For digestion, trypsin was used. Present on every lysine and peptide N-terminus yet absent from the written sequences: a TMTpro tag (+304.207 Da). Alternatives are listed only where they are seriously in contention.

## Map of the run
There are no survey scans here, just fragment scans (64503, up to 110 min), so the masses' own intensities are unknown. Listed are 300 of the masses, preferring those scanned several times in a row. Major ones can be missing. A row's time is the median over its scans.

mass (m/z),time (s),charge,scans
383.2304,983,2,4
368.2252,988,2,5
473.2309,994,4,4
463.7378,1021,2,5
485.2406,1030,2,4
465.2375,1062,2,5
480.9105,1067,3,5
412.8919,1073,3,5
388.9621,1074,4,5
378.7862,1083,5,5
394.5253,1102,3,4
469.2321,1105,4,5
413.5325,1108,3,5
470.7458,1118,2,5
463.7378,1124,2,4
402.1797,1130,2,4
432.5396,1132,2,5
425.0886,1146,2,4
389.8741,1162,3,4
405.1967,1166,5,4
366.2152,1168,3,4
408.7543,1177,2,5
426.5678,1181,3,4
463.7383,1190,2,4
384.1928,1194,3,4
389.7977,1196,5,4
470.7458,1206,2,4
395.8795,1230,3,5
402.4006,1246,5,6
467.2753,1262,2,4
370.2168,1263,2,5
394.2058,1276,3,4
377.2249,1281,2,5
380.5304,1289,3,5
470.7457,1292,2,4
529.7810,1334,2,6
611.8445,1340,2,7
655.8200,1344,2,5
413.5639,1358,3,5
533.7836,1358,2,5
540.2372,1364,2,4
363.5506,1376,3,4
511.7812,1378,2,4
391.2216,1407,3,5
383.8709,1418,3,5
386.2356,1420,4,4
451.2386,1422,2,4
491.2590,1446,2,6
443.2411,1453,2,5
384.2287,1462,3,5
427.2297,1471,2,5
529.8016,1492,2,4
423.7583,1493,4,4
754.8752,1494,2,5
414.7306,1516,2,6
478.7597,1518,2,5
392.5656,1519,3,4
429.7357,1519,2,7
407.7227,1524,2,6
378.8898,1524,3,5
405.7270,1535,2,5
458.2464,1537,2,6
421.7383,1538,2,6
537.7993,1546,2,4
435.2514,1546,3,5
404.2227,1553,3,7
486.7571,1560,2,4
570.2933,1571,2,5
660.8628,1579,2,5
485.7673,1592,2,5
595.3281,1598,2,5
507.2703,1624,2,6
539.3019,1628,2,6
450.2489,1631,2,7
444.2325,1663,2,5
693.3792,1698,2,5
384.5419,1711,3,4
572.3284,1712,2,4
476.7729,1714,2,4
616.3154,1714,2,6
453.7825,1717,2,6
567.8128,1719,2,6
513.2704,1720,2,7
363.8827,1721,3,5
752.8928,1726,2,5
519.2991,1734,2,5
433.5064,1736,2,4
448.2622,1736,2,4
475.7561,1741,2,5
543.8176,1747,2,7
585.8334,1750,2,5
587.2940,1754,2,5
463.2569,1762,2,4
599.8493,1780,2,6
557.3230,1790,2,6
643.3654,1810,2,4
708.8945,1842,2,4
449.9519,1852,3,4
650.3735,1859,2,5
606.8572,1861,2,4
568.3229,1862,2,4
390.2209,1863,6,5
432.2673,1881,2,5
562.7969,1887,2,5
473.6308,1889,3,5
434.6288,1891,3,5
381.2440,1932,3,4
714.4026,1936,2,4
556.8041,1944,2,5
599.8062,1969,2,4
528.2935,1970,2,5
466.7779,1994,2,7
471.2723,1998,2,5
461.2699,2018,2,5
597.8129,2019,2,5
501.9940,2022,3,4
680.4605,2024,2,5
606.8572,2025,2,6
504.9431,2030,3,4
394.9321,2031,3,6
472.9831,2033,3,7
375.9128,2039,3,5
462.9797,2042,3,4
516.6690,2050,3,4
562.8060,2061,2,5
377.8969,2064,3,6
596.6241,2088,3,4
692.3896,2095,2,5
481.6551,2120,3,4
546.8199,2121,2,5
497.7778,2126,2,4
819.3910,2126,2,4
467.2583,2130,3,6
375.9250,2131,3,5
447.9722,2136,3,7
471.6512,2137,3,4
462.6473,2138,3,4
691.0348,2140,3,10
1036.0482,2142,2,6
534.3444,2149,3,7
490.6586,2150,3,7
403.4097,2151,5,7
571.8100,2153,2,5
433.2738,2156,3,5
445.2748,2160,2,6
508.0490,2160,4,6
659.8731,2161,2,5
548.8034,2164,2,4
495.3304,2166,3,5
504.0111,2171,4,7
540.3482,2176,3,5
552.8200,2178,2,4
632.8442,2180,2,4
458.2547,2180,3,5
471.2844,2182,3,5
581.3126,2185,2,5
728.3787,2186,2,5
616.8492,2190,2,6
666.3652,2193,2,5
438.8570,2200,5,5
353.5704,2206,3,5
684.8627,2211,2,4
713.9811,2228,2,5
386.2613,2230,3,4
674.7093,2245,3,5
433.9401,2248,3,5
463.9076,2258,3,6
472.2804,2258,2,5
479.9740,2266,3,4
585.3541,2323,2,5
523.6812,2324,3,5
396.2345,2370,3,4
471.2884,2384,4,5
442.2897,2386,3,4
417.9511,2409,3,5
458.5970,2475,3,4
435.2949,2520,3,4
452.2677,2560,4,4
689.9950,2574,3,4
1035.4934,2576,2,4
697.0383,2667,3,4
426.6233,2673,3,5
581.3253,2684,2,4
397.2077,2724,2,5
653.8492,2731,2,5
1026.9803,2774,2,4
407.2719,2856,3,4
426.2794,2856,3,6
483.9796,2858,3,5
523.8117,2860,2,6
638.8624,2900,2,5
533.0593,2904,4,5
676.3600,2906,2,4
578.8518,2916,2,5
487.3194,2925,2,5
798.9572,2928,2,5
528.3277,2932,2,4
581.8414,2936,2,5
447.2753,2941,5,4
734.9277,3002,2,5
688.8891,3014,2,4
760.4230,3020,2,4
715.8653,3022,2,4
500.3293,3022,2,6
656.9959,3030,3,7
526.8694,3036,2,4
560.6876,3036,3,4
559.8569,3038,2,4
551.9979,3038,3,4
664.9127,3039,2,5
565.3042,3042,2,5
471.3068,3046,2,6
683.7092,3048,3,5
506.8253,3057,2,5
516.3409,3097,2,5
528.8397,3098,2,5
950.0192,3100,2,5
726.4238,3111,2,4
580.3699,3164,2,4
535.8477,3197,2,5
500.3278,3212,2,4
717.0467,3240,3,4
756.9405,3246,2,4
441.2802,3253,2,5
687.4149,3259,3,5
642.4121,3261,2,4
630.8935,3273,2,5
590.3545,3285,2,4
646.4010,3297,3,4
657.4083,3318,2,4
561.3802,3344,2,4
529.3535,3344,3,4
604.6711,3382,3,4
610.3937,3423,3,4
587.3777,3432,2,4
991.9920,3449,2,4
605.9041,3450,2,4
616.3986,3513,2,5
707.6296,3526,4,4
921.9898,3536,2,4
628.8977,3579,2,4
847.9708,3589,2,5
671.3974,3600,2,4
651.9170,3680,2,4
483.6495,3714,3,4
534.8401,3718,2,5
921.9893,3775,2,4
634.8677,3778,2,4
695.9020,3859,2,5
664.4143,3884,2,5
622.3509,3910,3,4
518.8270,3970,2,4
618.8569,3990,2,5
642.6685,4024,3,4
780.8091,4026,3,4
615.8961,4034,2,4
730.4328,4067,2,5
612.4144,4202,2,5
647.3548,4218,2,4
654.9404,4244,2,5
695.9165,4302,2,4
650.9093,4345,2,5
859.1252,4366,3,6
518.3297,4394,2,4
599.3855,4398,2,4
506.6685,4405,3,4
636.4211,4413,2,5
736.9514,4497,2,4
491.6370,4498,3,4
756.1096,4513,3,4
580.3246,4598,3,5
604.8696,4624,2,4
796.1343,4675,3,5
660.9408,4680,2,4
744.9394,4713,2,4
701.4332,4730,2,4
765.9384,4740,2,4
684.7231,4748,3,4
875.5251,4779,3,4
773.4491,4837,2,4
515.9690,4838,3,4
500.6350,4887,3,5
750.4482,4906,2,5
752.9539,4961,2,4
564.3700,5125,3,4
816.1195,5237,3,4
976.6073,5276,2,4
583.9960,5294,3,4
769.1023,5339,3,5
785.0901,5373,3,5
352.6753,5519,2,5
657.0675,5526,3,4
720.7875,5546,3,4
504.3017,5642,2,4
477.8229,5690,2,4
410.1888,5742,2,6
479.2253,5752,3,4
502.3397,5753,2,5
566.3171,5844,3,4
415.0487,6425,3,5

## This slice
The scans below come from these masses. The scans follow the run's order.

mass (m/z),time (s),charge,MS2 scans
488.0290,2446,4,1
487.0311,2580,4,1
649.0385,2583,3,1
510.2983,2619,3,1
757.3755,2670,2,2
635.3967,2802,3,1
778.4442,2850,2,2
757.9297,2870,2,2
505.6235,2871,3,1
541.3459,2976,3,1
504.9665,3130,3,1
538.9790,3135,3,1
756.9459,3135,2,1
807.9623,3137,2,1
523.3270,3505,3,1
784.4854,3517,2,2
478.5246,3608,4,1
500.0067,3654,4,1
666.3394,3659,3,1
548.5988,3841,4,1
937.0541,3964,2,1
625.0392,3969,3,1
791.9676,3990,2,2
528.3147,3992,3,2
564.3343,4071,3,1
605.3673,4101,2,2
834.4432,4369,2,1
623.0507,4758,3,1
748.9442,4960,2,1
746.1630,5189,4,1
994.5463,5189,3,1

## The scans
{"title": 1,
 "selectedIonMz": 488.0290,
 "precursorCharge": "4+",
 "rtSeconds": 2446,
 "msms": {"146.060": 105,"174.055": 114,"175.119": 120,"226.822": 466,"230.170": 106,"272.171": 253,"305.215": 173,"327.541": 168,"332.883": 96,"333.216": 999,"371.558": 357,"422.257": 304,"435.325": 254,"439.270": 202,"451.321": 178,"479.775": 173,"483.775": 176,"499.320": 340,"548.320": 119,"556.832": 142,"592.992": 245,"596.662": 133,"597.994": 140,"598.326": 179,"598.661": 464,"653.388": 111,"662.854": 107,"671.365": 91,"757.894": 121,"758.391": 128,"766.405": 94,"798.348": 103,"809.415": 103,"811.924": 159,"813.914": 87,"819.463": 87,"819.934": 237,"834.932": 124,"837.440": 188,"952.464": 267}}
ID: LW[+3.9949]NDDHKRPR (probable, 90%)
Fragment matches:
* 333.216 = y5(3+)
* 371.558 = y6(3+)
* 499.320 = y5(2+)
* 952.464 = b5
* 272.171 = y2
* 837.440 = b4
* 483.775 = parent-NH3(4+)
* 305.215 = cleaved tag
* 556.832 = y6(2+)
* 758.391 = y9-NH3(2+) iso1
* 757.894 = y9-NH3(2+)
* 175.119 = y1
* 548.320 = y6-NH3(2+)
* 662.854 = y8-NH3(2+)
* 766.405 = y9(2+)
* 671.365 = y8(2+)

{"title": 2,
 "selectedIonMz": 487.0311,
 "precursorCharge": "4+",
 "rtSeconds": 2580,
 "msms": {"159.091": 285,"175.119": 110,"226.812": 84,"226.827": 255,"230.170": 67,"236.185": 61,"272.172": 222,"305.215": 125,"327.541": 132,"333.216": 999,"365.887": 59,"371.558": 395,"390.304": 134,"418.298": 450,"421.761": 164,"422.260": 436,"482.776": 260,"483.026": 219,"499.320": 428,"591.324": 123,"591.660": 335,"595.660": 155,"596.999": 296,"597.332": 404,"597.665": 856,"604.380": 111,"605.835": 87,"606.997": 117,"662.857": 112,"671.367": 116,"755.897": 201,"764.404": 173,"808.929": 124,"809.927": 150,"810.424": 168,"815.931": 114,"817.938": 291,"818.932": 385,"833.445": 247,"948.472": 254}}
Compared with scan 1, this peptide measures about 3.99 Da lighter. Shared peaks include that scan's y1, y2, y5(2+), y5(3+), y6(3+) and y8(2+). Shifted by that mass, divided by the ion's charge: that scan's b4 to 833.445, b5 to 948.472, y9(2+) to 764.404.
ID: LWNDDHKRPR (secure, 99%)
Fragment matches:
* 333.216 = y5(3+)
* 418.298 = b1
* 499.320 = y5(2+)
* 371.558 = y6(3+)
* 159.091 = Imm-W
* 482.776 = parent-NH3(4+)
* 948.472 = b5
* 833.445 = b4
* 272.172 = y2
* 483.026 = parent-NH3(4+) iso1
* 755.897 = y9-NH3(2+)
* 764.404 = y9(2+)
* 390.304 = a1
* 305.215 = cleaved tag
* 671.367 = y8(2+)
* 662.857 = y8-NH3(2+)
* 604.380 = b2
* 175.119 = y1
* 605.835 = y7-NH3(2+)

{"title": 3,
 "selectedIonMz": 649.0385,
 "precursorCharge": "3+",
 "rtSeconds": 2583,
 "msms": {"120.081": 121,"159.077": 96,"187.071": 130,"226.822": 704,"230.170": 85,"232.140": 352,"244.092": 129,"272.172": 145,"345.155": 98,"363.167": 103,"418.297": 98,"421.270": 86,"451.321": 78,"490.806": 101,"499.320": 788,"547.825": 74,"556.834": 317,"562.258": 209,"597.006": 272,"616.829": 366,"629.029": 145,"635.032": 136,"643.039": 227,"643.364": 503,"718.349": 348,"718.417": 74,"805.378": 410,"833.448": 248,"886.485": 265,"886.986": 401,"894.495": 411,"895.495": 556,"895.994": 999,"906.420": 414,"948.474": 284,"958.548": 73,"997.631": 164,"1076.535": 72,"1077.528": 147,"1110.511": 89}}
Same neutral mass as scan 2, at another charge and at about the same time. Shared peaks include that scan's b1, b4, b5, y2 and y5(2+).
ID: LWNDDHKRPR (secure, 99%)
Fragment matches:
* 499.320 = y5(2+)
* 643.364 = parent-NH3(3+)
* 556.834 = y6(2+)
* 948.474 = b5
* 833.448 = b4
* 643.039 = parent-H2O(3+)
* 997.631 = y5
* 272.172 = y2
* 490.806 = y5-NH3(2+)
* 418.297 = b1
* 718.417 = b3
* 547.825 = y6-H2O(2+)

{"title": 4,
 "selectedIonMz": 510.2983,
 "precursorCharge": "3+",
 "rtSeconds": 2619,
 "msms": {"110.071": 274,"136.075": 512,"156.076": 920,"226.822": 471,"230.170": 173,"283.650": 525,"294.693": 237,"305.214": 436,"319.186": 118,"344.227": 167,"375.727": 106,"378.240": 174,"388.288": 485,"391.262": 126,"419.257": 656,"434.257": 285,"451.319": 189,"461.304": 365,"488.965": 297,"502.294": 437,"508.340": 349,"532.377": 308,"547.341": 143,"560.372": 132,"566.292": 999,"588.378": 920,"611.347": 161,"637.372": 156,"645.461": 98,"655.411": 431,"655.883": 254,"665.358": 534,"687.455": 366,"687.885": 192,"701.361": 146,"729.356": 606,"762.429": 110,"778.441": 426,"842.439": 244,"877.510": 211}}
ID: NM[+15.9949]YIVKH (secure, 99%)
Fragment matches:
* 566.292 = b2
* 156.076 = y1
* 588.378 = y2
* 419.257 = b1
* 729.356 = b3
* 665.358 = b3-CH4SO
* 136.075 = Imm-Y
* 502.294 = b2-CH4SO
* 305.214 = cleaved tag
* 778.441 = b4-CH4SO
* 532.377 = int VK
* 488.965 = parent-CH4SO(3+)
* 110.071 = Imm-H
* 842.439 = b4
* 294.693 = y2(2+)
* 877.510 = b5-CH4SO
* 344.227 = y3(2+)
* 701.361 = a3
* 391.262 = a1
* 645.461 = int IVK

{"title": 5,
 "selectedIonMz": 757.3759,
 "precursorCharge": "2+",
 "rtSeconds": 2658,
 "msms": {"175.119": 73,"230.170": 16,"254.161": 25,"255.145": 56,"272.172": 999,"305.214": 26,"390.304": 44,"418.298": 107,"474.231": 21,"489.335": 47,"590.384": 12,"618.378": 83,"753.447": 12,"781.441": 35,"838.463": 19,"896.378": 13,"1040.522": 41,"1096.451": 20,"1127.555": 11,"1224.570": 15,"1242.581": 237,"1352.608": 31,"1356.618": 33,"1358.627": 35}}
ID: IAEYGSDSDPR (secure, 99%)
Fragment matches:
* 272.172 = y2
* 1242.581 = b9
* 418.298 = b1
* 618.378 = b3
* 175.119 = y1
* 255.145 = y2-NH3
* 489.335 = b2
* 390.304 = a1
* 1040.522 = b7
* 781.441 = b4
* 305.214 = cleaved tag
* 254.161 = y2-H2O
* 474.231 = y4
* 1096.451 = y10
* 838.463 = b5
* 1224.570 = b9-H2O
* 896.378 = y8
* 753.447 = a4
* 590.384 = a3
* 1127.555 = b8

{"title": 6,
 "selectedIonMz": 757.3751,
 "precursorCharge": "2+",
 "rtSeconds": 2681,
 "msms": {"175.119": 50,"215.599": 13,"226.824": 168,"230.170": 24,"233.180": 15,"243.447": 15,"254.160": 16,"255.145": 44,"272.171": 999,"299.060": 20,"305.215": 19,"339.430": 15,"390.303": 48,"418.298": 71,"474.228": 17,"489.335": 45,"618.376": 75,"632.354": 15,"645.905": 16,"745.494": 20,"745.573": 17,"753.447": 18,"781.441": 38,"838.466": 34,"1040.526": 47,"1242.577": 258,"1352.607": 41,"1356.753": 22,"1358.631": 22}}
The same precursor as scan 5 and at about the same time. Shared peaks include scan 5's b3, b4, b5, b7, b9, y1, y2 and y4.
ID: IAEYGSDSDPR (secure, 99%)
Fragment matches:
* 272.171 = y2
* 1242.577 = b9
* 618.376 = b3
* 418.298 = b1
* 175.119 = y1
* 390.303 = a1
* 1040.526 = b7
* 489.335 = b2
* 255.145 = y2-NH3
* 781.441 = b4
* 838.466 = b5
* 305.215 = cleaved tag
* 753.447 = a4
* 474.228 = y4
* 254.160 = y2-H2O

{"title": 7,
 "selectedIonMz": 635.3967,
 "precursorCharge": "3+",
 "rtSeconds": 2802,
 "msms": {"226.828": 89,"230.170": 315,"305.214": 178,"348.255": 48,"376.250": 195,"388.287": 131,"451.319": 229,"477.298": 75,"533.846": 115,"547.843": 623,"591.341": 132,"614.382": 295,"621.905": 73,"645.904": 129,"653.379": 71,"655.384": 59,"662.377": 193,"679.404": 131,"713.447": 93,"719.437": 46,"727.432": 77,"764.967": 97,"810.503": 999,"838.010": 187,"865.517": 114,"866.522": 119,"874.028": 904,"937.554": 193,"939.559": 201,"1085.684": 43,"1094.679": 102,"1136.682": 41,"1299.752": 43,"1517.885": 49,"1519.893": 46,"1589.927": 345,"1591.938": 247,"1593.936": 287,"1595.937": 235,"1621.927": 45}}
ID: ATNAKPVYK (secure, 99%)
Fragment matches:
* 810.503 = y4
* 547.843 = b5(2+)
* 614.382 = y2
* 451.319 = y1
* 376.250 = b1
* 662.377 = b4
* 305.214 = cleaved tag
* 591.341 = b3
* 645.904 = b7(2+)
* 1094.679 = b5
* 764.967 = y8(2+)
* 713.447 = y3
* 727.432 = b8(2+)
* 477.298 = b2
* 621.905 = y5(2+)
* 348.255 = a1
* 719.437 = int TNAK

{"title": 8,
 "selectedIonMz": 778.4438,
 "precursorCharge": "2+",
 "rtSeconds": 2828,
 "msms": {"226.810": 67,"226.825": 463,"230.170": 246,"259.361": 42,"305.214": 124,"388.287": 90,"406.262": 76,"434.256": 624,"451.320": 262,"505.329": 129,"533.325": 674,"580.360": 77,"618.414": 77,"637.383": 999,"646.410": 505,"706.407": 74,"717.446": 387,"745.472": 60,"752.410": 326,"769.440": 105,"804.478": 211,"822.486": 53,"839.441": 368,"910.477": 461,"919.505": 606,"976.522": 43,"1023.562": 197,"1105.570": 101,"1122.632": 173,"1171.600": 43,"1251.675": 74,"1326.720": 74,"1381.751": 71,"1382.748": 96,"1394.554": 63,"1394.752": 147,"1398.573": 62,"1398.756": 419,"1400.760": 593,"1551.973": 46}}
ID: EVIASN[+0.9840]GEK (secure, 99%)
Fragment matches:
* 637.383 = y3
* 533.325 = b2
* 434.256 = b1
* 919.505 = b6
* 646.410 = b3
* 910.477 = y6
* 717.446 = b4
* 839.441 = y5
* 752.410 = y4
* 451.320 = y1
* 804.478 = b5
* 1023.562 = y7
* 1122.632 = y8
* 505.329 = a2
* 305.214 = cleaved tag
* 769.440 = parent-H2O(2+)
* 1105.570 = b8
* 580.360 = y2
* 618.414 = a3
* 406.262 = a1
* 976.522 = b7

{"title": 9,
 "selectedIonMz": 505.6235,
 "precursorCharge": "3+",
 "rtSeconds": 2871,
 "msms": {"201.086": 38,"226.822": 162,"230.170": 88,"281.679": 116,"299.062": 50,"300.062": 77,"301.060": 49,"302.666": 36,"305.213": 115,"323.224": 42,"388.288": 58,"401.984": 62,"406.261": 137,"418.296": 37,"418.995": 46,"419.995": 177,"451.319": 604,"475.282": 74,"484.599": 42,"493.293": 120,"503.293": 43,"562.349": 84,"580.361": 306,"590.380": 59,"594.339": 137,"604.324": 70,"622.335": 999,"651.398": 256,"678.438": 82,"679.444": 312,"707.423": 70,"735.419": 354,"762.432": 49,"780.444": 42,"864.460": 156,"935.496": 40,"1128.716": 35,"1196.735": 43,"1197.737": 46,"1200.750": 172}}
ID: TSELEAEK (secure, 99%)
Fragment matches:
* 622.335 = b3
* 451.319 = y1
* 735.419 = b4
* 580.361 = y2
* 651.398 = y3
* 864.460 = b5
* 406.261 = b1
* 594.339 = a3
* 493.293 = b2
* 281.679 = y2-H2O(2+)
* 305.213 = cleaved tag
* 562.349 = y2-H2O
* 475.282 = b2-H2O
* 707.423 = a4
* 604.324 = b3-H2O
* 762.432 = y4-H2O
* 780.444 = y4
* 935.496 = b6
* 201.086 = int EA

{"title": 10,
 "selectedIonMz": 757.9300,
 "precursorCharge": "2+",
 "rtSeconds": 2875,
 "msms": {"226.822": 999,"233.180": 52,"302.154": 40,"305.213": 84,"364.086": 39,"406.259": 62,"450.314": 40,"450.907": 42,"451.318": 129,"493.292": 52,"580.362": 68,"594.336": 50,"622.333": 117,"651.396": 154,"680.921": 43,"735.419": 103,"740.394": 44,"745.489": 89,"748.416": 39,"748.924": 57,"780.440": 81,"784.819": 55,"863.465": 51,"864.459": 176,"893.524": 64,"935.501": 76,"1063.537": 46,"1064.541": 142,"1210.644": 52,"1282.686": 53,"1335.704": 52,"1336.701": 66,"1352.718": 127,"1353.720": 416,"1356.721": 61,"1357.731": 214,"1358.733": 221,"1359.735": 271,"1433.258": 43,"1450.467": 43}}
Same neutral mass as scan 9, at another charge and at about the same time. Shared peaks include that scan's b3, b4, b5, b6, y1, y2, y3 and y4.
ID: TSELEAEK (secure, 99%)
Fragment matches:
* 864.459 = b5
* 651.396 = y3
* 1064.541 = b7
* 451.318 = y1
* 622.333 = b3
* 735.419 = b4
* 305.213 = cleaved tag
* 780.440 = y4
* 935.501 = b6
* 580.362 = y2
* 893.524 = y5
* 406.259 = b1
* 748.924 = parent-H2O(2+)
* 493.292 = b2
* 594.336 = a3

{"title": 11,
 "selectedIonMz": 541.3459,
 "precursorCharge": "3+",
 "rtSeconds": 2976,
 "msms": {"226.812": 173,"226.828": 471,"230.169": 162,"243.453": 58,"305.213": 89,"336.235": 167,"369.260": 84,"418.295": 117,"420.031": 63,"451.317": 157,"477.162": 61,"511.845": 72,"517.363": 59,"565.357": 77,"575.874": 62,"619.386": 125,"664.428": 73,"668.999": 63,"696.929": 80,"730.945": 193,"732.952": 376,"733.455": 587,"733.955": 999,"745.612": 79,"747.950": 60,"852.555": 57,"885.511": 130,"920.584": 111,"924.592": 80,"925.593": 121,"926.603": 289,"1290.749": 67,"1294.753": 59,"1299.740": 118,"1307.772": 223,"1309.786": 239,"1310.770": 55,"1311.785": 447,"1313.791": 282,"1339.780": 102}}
ID: KALTQSPLR (probable, 90%)
Fragment matches:
* 885.511 = y8
* 619.386 = b6(2+)
* 305.213 = cleaved tag
* 369.260 = b1(2+)
* 511.845 = b4(2+)
* 575.874 = b5(2+)

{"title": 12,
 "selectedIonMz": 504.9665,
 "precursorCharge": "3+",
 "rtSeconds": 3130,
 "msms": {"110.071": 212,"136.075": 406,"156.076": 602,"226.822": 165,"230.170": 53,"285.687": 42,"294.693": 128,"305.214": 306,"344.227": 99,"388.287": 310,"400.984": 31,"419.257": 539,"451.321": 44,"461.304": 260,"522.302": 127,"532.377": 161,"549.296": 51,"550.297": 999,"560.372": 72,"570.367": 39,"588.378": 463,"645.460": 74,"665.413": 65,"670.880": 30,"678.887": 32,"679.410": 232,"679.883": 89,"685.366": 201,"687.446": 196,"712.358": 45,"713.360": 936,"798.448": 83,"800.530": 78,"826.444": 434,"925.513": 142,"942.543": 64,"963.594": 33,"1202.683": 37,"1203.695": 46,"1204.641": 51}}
Compared with scan 4, the neutral mass is about 16.00 Da lighter. Recurring here: that scan's b1, y1, y2, y2(2+) and y3(2+). Shifted by that mass: scan 4's b2 to 550.297, b3 to 713.360, b4 to 826.444.
ID: NMYIVKH (secure, 99%)
Fragment matches:
* 550.297 = b2
* 713.360 = b3
* 156.076 = y1
* 419.257 = b1
* 588.378 = y2
* 826.444 = b4
* 136.075 = Imm-Y
* 305.214 = cleaved tag
* 679.410 = b6(2+)
* 110.071 = Imm-H
* 685.366 = a3
* 687.446 = y3
* 532.377 = int VK
* 925.513 = b5
* 294.693 = y2(2+)
* 522.302 = a2
* 344.227 = y3(2+)
* 798.448 = a4
* 800.530 = y4
* 645.460 = int IVK
* 570.367 = y2-H2O
* 963.594 = y5

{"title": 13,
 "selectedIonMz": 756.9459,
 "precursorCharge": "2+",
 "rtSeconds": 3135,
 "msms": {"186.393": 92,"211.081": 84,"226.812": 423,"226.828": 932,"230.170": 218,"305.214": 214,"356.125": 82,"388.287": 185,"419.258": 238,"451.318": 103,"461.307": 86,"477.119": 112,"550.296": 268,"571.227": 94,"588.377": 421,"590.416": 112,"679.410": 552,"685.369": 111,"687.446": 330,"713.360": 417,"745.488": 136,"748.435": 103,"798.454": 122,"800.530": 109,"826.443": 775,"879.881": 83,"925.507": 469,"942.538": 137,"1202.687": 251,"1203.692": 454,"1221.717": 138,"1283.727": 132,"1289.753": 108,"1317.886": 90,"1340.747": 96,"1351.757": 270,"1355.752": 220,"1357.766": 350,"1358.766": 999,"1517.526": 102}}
The same neutral mass as scan 12, in a different charge state and at about the same time. Shared peaks include that scan's b2, b3, b4, b5, b6(2+), y2, y3 and y4.
ID: NMYIVKH (secure, 99%)
Fragment matches:
* 826.443 = b4
* 679.410 = b6(2+)
* 925.507 = b5
* 588.377 = y2
* 713.360 = b3
* 687.446 = y3
* 550.296 = b2
* 419.258 = b1
* 305.214 = cleaved tag
* 798.454 = a4
* 685.369 = a3
* 800.530 = y4
* 748.435 = parent-NH3(2+)

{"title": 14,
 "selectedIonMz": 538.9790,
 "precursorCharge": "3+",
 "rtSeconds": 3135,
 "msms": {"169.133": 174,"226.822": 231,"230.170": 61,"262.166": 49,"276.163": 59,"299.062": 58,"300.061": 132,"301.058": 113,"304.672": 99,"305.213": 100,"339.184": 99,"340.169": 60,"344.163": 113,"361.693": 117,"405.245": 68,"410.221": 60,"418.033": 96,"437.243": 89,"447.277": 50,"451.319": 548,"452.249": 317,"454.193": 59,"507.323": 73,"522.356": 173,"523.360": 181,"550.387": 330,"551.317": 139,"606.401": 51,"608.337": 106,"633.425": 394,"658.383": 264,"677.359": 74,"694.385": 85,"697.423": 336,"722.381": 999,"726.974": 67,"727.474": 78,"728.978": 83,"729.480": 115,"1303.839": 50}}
ID: M[+15.9949]VGNPVM[+15.9949]VK (secure, 99%)
Fragment matches:
* 722.381 = b4
* 451.319 = y1
* 633.425 = y3-CH4SO
* 697.423 = y3
* 550.387 = y2
* 452.249 = b1
* 658.383 = b4-CH4SO
* 551.317 = b2
* 344.163 = int PVM[+15.9949]
* 608.337 = b3
* 305.213 = cleaved tag
* 694.385 = a4
* 447.277 = y5(2+)

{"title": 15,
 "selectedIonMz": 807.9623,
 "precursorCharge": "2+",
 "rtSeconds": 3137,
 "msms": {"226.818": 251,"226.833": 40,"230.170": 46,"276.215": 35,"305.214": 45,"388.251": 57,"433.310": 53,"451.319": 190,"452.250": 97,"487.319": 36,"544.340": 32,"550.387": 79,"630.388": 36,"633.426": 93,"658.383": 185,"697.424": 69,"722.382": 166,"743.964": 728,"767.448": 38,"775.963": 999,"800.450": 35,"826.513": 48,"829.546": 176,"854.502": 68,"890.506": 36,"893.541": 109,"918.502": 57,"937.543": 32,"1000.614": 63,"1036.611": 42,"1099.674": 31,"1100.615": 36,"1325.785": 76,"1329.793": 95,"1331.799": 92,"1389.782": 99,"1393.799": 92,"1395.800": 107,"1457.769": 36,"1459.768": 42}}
Same neutral mass as scan 14, in a different charge state and at about the same time. Recurring here: that scan's b1, b4, y1, y2 and y3.
ID: M[+15.9949]VGNPVM[+15.9949]VK (secure, 99%)
Fragment matches:
* 775.963 = parent-CH4SO(2+)
* 451.319 = y1
* 658.383 = b4-CH4SO
* 829.546 = y5-CH4SO
* 722.382 = b4
* 893.541 = y5
* 452.250 = b1
* 633.426 = y3-CH4SO
* 550.387 = y2
* 697.424 = y3
* 854.502 = b6-CH4SO
* 1000.614 = y7-CH4SO
* 918.502 = b6
* 433.310 = y1-H2O
* 305.214 = cleaved tag
* 890.506 = a6
* 487.319 = b2-CH4SO
* 1100.615 = b8-CH4SO
* 544.340 = b3-CH4SO
* 1099.674 = y8-CH4SO

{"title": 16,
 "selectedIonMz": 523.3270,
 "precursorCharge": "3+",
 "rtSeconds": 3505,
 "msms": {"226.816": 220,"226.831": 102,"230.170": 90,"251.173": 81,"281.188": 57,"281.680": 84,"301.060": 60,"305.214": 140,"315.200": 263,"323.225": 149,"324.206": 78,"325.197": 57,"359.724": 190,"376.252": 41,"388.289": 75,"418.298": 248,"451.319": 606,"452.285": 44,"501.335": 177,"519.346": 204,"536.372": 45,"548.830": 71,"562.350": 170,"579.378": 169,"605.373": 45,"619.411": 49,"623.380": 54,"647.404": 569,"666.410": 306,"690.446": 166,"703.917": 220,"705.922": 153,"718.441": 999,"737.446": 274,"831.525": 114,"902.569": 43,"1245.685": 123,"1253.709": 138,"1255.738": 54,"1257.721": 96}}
ID: LTQAIASQK (secure, 99%)
Fragment matches:
* 718.441 = b4
* 451.319 = y1
* 647.404 = b3
* 666.410 = y3
* 737.446 = y4
* 418.298 = b1
* 519.346 = b2
* 501.335 = b2-H2O
* 562.350 = y2-NH3
* 579.378 = y2
* 690.446 = a4
* 305.214 = cleaved tag
* 831.525 = b5
* 281.680 = y2-NH3(2+)
* 325.197 = y3-NH3(2+)
* 619.411 = a3
* 452.285 = y6-H2O(2+)
* 902.569 = b6

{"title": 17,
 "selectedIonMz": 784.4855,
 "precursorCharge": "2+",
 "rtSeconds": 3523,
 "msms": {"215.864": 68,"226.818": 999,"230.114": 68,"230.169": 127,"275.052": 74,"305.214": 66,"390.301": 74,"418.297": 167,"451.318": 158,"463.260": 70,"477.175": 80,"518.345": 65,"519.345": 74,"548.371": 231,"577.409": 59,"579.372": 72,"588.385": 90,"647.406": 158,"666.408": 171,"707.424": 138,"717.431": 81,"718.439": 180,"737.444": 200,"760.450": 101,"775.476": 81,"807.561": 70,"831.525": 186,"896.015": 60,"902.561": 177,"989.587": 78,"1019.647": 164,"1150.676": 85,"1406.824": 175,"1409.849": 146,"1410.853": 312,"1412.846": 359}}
The same neutral mass as scan 16, at another charge and at about the same time. The peaks in common include that scan's b3, b4, b5, b6, y1, y2, y3 and y4.
ID: LTQAIASQK (secure, 99%)
Fragment matches:
* 737.444 = y4
* 831.525 = b5
* 718.439 = b4
* 902.561 = b6
* 666.408 = y3
* 418.297 = b1
* 647.406 = b3
* 451.318 = y1
* 1150.676 = y8
* 775.476 = parent-H2O(2+)
* 989.587 = b7
* 390.301 = a1
* 519.345 = b2
* 579.372 = y2
* 305.214 = cleaved tag

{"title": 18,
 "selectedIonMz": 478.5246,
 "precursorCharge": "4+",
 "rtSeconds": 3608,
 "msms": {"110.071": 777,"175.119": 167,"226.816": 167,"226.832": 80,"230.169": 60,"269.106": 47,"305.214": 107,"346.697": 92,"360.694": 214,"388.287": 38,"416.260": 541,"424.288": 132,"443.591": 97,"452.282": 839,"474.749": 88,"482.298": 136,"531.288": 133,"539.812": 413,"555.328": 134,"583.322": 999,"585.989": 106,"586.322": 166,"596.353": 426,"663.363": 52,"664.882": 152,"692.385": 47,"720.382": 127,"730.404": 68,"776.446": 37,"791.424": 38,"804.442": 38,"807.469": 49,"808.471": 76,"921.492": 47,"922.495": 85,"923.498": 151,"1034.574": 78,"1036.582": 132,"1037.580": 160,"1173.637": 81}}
ID: FMHLDKDGAIR (secure, 99%)
Fragment matches:
* 583.322 = b2
* 452.282 = b1
* 110.071 = Imm-H
* 416.260 = y4
* 596.353 = y8(2+)
* 539.812 = y7(2+)
* 360.694 = b3(2+)
* 175.119 = y1
* 664.882 = y9(2+)
* 482.298 = y6(2+)
* 555.328 = a2
* 531.288 = y5
* 424.288 = a1
* 720.382 = b3
* 305.214 = cleaved tag
* 443.591 = y9(3+)
* 474.749 = b5(2+)
* 730.404 = y10(2+)
* 663.363 = int DKD
* 692.385 = a3
* 269.106 = int MH
* 776.446 = int LDKD

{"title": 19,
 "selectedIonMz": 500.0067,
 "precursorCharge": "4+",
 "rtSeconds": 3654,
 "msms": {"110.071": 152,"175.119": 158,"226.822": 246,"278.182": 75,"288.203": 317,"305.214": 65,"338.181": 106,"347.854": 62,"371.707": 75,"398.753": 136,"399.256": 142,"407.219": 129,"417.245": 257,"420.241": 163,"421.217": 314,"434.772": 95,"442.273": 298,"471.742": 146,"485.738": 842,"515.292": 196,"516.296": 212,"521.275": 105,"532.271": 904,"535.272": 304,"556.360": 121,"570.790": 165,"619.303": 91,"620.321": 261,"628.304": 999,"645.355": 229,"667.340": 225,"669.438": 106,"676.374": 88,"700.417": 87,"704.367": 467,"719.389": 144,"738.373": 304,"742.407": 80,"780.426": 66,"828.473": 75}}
ID: DFHHEVADPLDEIR (secure, 99%)
Fragment matches:
* 628.304 = b8(2+)
* 532.271 = y4
* 485.738 = b5(2+)
* 704.367 = b3
* 288.203 = y2
* 421.217 = b4(2+)
* 535.272 = b6(2+)
* 417.245 = y3
* 645.355 = y5
* 570.790 = b7(2+)
* 420.241 = b1
* 175.119 = y1
* 110.071 = Imm-H
* 619.303 = b8-H2O(2+)
* 676.374 = a3
* 742.407 = y6
* 371.707 = y6(2+)
* 305.214 = cleaved tag

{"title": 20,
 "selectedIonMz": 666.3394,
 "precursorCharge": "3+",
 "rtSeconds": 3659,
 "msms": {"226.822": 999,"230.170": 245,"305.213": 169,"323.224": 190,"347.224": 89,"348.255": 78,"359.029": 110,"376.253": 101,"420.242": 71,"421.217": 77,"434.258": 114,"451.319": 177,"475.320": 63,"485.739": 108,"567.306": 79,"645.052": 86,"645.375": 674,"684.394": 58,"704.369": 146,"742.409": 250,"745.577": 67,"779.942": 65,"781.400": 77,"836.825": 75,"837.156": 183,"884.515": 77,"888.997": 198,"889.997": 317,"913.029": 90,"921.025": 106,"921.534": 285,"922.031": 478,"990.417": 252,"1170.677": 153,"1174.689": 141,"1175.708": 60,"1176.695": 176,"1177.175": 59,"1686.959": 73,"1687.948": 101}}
The same neutral mass as scan 19, at another charge and at about the same time. The peaks in common include that scan's b1, b3, b4(2+), b5(2+) and y6.
ID: DFHHEVADPLDEIR (probable, 90%)
Fragment matches:
* 742.409 = y6
* 305.213 = cleaved tag
* 704.369 = b3
* 485.739 = b5(2+)
* 567.306 = b2
* 421.217 = b4(2+)
* 420.242 = b1

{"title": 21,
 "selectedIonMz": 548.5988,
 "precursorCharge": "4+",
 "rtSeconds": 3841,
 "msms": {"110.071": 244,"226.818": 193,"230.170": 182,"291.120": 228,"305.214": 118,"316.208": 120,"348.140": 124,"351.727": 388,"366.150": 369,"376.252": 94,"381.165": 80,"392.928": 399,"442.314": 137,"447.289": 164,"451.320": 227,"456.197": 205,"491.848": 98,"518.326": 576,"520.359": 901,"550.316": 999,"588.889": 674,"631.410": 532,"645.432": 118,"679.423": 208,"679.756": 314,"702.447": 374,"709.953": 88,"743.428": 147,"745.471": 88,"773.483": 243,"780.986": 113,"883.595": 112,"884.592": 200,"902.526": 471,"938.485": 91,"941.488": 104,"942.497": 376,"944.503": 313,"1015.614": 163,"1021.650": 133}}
ID: AAALAAEIHGVKK (secure, 99%)
Fragment matches:
* 520.359 = y4(2+)
* 588.889 = y5(2+)
* 518.326 = b3
* 631.410 = b4
* 902.526 = b7
* 392.928 = y5(3+)
* 702.447 = b5
* 110.071 = Imm-H
* 773.483 = b6
* 451.320 = y1
* 447.289 = b2
* 1015.614 = b8
* 442.314 = y2(2+)
* 305.214 = cleaved tag
* 645.432 = y6(2+)
* 780.986 = y9(2+)
* 491.848 = y3(2+)
* 376.252 = b1
* 709.953 = y7(2+)
* 745.471 = y8(2+)

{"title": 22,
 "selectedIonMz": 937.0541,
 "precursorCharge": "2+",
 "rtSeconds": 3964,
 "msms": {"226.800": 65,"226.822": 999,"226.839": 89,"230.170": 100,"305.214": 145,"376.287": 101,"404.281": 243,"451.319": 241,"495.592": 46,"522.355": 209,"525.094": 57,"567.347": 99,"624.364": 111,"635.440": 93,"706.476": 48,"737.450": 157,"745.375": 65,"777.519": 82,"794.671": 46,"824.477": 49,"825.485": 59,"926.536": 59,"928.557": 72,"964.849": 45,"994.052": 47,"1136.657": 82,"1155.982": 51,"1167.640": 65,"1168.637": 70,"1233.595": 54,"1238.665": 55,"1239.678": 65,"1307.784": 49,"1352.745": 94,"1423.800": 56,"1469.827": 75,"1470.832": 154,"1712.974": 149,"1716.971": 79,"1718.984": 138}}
ID: VYGISTGNAALAK (secure, 99%)
Fragment matches:
* 404.281 = b1
* 451.319 = y1
* 522.355 = y2
* 737.450 = b4
* 305.214 = cleaved tag
* 624.364 = b3
* 376.287 = a1
* 567.347 = b2
* 635.440 = y3
* 777.519 = y5
* 1136.657 = y9
* 1469.827 = y12
* 1168.637 = b9 iso1
* 1167.640 = b9
* 1239.678 = b10 iso1
* 1238.665 = b10
* 824.477 = b5
* 706.476 = y4

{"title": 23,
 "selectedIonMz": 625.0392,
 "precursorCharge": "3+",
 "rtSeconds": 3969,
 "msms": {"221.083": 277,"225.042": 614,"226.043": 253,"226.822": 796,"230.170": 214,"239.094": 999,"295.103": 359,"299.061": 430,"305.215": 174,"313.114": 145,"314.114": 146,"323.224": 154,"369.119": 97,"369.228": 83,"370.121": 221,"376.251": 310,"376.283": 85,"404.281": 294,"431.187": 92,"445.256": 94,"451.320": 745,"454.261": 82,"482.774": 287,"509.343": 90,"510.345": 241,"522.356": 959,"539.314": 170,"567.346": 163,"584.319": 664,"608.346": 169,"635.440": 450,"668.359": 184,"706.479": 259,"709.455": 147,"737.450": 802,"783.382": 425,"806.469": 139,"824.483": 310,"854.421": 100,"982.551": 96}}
The same neutral mass as scan 22, in a different charge state and at about the same time. Recurring here: that scan's b1, b2, b4, b5, y1, y2, y3 and y4.
ID: VYGISTGNAALAK (secure, 99%)
Fragment matches:
* 522.356 = y2
* 737.450 = b4
* 451.320 = y1
* 635.440 = y3
* 824.483 = b5
* 404.281 = b1
* 706.479 = y4
* 305.215 = cleaved tag
* 567.346 = b2
* 709.455 = a4
* 806.469 = b5-H2O
* 982.551 = b7
* 376.283 = a1

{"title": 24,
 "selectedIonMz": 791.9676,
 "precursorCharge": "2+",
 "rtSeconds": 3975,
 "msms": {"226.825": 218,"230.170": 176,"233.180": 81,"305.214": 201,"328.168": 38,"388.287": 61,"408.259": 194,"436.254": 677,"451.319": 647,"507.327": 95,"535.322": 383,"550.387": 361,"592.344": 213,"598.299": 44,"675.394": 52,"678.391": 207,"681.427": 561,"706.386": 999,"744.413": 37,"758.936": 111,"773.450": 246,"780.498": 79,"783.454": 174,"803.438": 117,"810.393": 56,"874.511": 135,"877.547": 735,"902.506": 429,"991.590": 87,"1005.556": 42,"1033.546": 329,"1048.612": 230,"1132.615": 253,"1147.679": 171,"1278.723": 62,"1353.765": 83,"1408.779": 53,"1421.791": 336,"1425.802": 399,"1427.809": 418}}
ID: MVGNPVMVK (secure, 99%)
Fragment matches:
* 706.386 = b4
* 877.547 = y5
* 436.254 = b1
* 451.319 = y1
* 681.427 = y3
* 902.506 = b6
* 535.322 = b2
* 550.387 = y2
* 1033.546 = b7
* 1132.615 = b8
* 1048.612 = y7
* 592.344 = b3
* 678.391 = a4
* 305.214 = cleaved tag
* 408.259 = a1
* 783.454 = parent-NH3(2+)
* 1147.679 = y8
* 874.511 = a6
* 803.438 = b5
* 507.327 = a2
* 991.590 = y6
* 780.498 = y4
* 1005.556 = a7
* 328.168 = int PVM

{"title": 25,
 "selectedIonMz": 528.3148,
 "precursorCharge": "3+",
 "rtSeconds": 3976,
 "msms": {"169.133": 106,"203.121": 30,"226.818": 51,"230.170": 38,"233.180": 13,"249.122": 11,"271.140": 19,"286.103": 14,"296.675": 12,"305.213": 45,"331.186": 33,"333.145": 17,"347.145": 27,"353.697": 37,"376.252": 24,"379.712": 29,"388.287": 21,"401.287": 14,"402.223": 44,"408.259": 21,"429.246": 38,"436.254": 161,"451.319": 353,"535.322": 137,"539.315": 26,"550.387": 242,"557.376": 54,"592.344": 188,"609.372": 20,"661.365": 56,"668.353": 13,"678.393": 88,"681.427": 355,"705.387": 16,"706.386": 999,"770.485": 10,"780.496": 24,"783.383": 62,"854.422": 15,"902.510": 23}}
The same neutral mass as scan 24, in a different charge state and at about the same time. Shared peaks include that scan's b2, b3, b4, b6, y1, y2, y3 and y4.
ID: MVGNPVMVK (secure, 99%)
Fragment matches:
* 706.386 = b4
* 681.427 = y3
* 451.319 = y1
* 550.387 = y2
* 592.344 = b3
* 436.254 = b1
* 535.322 = b2
* 678.393 = a4
* 305.213 = cleaved tag
* 780.496 = y4
* 902.510 = b6
* 408.259 = a1
* 271.140 = int VGN

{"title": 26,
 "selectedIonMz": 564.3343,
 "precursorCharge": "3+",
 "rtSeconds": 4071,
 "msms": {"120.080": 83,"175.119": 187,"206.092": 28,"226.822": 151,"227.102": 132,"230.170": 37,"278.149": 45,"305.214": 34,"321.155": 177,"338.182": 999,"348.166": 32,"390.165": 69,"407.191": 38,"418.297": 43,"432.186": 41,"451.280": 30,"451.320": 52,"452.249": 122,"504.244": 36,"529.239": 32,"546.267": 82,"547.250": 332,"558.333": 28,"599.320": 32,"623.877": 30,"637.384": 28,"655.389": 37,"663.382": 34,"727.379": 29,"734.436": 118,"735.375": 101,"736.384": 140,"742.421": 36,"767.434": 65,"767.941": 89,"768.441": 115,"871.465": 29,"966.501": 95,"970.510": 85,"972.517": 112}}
ID: RFVLESPLVNGR (probable, 90%)
Fragment matches:
* 175.119 = y1
* 120.080 = Imm-F
* 655.389 = y6
* 742.421 = y7
* 305.214 = cleaved tag
* 623.877 = b8(2+)
* 871.465 = y8
* 558.333 = y5

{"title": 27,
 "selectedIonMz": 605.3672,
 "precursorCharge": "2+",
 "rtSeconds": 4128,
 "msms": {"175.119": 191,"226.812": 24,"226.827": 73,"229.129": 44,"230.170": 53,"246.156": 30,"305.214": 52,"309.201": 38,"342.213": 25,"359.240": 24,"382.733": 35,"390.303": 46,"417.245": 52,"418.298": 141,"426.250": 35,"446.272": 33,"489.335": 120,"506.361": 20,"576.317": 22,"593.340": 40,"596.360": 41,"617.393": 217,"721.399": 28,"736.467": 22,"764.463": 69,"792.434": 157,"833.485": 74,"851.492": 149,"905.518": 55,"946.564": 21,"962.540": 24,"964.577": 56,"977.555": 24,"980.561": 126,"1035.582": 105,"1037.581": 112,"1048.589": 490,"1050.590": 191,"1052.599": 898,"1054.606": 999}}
ID: LAQFSLAR (secure, 99%)
Fragment matches:
* 617.393 = b3
* 175.119 = y1
* 792.434 = y7
* 851.492 = b5
* 418.298 = b1
* 489.335 = b2
* 833.485 = b5-H2O
* 764.463 = b4
* 964.577 = b6
* 305.214 = cleaved tag
* 390.303 = a1
* 229.129 = y2-NH3
* 596.360 = parent-H2O(2+)
* 593.340 = y5
* 446.272 = y4
* 246.156 = y2
* 721.399 = y6
* 342.213 = y3-NH3
* 359.240 = y3
* 576.317 = y5-NH3
* 736.467 = a4
* 946.564 = b6-H2O

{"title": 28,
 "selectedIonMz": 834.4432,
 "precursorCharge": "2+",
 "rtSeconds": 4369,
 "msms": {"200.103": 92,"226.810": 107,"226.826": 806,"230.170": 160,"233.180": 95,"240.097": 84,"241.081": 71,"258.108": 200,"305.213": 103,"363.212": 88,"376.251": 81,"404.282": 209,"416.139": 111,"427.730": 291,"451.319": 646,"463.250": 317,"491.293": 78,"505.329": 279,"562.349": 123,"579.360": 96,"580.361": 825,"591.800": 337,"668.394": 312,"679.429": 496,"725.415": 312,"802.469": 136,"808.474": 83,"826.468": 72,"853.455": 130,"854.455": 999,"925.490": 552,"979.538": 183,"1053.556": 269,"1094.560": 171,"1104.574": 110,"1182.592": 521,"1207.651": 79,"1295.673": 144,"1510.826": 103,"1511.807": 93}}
ID: no peptide assigned
Part of the spectrum fits: VTYGEAQEIIDGNEVEK (3+), giving y1 451.319, b2 505.329, y2 580.361, b3 668.394, y3 679.429, b4 725.415, y4 808.474, b5 854.455, b6 925.490, y6 979.538, b7 1053.556, y7 1094.560, b8 1182.592, y8 1207.651, b9 1295.673

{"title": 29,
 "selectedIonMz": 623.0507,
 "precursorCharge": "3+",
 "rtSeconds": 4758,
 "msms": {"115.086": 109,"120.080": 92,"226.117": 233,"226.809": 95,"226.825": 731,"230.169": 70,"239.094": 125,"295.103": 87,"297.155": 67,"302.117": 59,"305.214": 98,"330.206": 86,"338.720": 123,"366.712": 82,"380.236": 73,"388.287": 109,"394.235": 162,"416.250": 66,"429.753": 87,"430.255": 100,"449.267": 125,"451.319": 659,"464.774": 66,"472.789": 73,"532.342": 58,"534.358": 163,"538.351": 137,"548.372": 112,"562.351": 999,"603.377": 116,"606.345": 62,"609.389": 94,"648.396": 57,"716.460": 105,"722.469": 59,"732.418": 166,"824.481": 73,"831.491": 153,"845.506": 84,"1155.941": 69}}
ID: unassigned
Part of the spectrum fits: INALETVTIASK (3+), giving y1 451.319, b2 532.342, y2 538.351, b3 603.377, y3 609.389, b4 716.460, y4 722.469, b5 845.506

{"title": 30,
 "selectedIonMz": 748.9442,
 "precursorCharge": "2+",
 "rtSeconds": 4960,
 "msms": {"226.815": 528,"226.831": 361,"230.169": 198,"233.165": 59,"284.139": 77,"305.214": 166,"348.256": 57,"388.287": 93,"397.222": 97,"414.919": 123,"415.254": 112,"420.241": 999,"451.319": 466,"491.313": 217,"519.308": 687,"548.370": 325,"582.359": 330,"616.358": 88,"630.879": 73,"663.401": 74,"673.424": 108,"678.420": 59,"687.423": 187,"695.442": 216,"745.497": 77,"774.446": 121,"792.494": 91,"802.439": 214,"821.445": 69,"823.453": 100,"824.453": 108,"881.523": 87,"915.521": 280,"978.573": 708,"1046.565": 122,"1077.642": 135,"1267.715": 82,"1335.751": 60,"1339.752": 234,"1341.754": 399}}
ID: DVPWLMK (secure, 99%)
Fragment matches:
* 420.241 = b1
* 978.573 = y5
* 519.308 = b2
* 451.319 = y1
* 582.359 = y2
* 915.521 = b5
* 491.313 = a2
* 695.442 = y3
* 802.439 = b4
* 305.214 = cleaved tag
* 1077.642 = y6
* 1046.565 = b6
* 774.446 = a4
* 397.222 = int PWL
* 616.358 = b3
* 881.523 = y4
* 284.139 = int PW
* 678.420 = y3-NH3

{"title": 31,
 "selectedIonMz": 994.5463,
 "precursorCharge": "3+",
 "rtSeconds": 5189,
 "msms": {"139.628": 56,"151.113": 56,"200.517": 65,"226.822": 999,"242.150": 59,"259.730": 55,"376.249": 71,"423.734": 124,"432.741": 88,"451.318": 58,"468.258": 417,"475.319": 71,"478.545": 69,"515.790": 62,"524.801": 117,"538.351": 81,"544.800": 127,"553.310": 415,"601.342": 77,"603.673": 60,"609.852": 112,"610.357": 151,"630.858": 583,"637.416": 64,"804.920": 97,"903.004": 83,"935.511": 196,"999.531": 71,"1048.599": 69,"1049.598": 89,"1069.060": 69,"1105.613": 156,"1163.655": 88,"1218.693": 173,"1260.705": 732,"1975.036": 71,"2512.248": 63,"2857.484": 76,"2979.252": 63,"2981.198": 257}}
ID: AVSTSNALGLMQMIPPTAQEVSK (secure, 99%)
Fragment matches:
* 1260.705 = y9
* 630.858 = y9(2+)
* 935.511 = b7
* 1218.693 = b10
* 1105.613 = b9
* 524.801 = y7-H2O(2+)
* 1049.598 = b8 iso1
* 1163.655 = y8
* 538.351 = y2
* 475.319 = b2
* 376.249 = b1
* 1048.599 = b8
* 637.416 = y3
* 242.150 = int ALG
* 451.318 = y1

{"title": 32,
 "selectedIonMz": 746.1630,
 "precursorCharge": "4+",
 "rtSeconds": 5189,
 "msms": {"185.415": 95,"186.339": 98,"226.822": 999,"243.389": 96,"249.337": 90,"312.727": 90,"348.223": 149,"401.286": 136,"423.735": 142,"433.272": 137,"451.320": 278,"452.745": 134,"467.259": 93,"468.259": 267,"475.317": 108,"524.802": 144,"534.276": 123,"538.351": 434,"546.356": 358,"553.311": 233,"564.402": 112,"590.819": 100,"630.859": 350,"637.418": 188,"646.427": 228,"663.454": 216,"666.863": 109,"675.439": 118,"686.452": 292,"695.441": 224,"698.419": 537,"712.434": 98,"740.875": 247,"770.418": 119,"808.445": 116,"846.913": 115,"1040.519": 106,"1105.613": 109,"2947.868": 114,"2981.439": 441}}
Same neutral mass as scan 31, at another charge and at about the same time. Shared peaks include scan 31's b2, b9, y1, y2, y3 and y9(2+).
ID: AVSTSNALGLMQMIPPTAQEVSK (probable, 90%)
Fragment matches:
* 538.351 = y2
* 630.859 = y9(2+)
* 451.320 = y1
* 637.418 = y3
* 524.802 = y7-H2O(2+)
* 808.445 = y12-NH3(2+)
* 1105.613 = b9
* 475.317 = b2

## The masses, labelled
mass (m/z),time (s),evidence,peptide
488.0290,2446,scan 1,LW[+3.9949]NDDHKRPR
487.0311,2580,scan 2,LWNDDHKRPR
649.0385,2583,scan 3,LWNDDHKRPR
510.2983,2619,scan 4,NM[+15.9949]YIVKH
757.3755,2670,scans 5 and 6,IAEYGSDSDPR
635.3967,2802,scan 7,ATNAKPVYK
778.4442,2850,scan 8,EVIASN[+0.9840]GEK
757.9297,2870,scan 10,TSELEAEK
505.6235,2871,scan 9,TSELEAEK
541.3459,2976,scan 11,KALTQSPLR
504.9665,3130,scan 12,NMYIVKH
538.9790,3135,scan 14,M[+15.9949]VGNPVM[+15.9949]VK
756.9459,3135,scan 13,NMYIVKH
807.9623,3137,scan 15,M[+15.9949]VGNPVM[+15.9949]VK
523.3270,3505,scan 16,LTQAIASQK
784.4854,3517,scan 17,LTQAIASQK
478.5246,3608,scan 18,FMHLDKDGAIR
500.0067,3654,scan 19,DFHHEVADPLDEIR
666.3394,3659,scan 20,DFHHEVADPLDEIR
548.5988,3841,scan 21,AAALAAEIHGVKK
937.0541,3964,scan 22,VYGISTGNAALAK
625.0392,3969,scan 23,VYGISTGNAALAK
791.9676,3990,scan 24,MVGNPVMVK
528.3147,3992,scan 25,MVGNPVMVK
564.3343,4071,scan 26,RFVLESPLVNGR
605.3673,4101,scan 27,LAQFSLAR
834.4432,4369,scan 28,unknown
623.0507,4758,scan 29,unknown
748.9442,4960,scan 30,DVPWLMK
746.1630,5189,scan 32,AVSTSNALGLMQMIPPTAQEVSK
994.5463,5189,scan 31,AVSTSNALGLMQMIPPTAQEVSK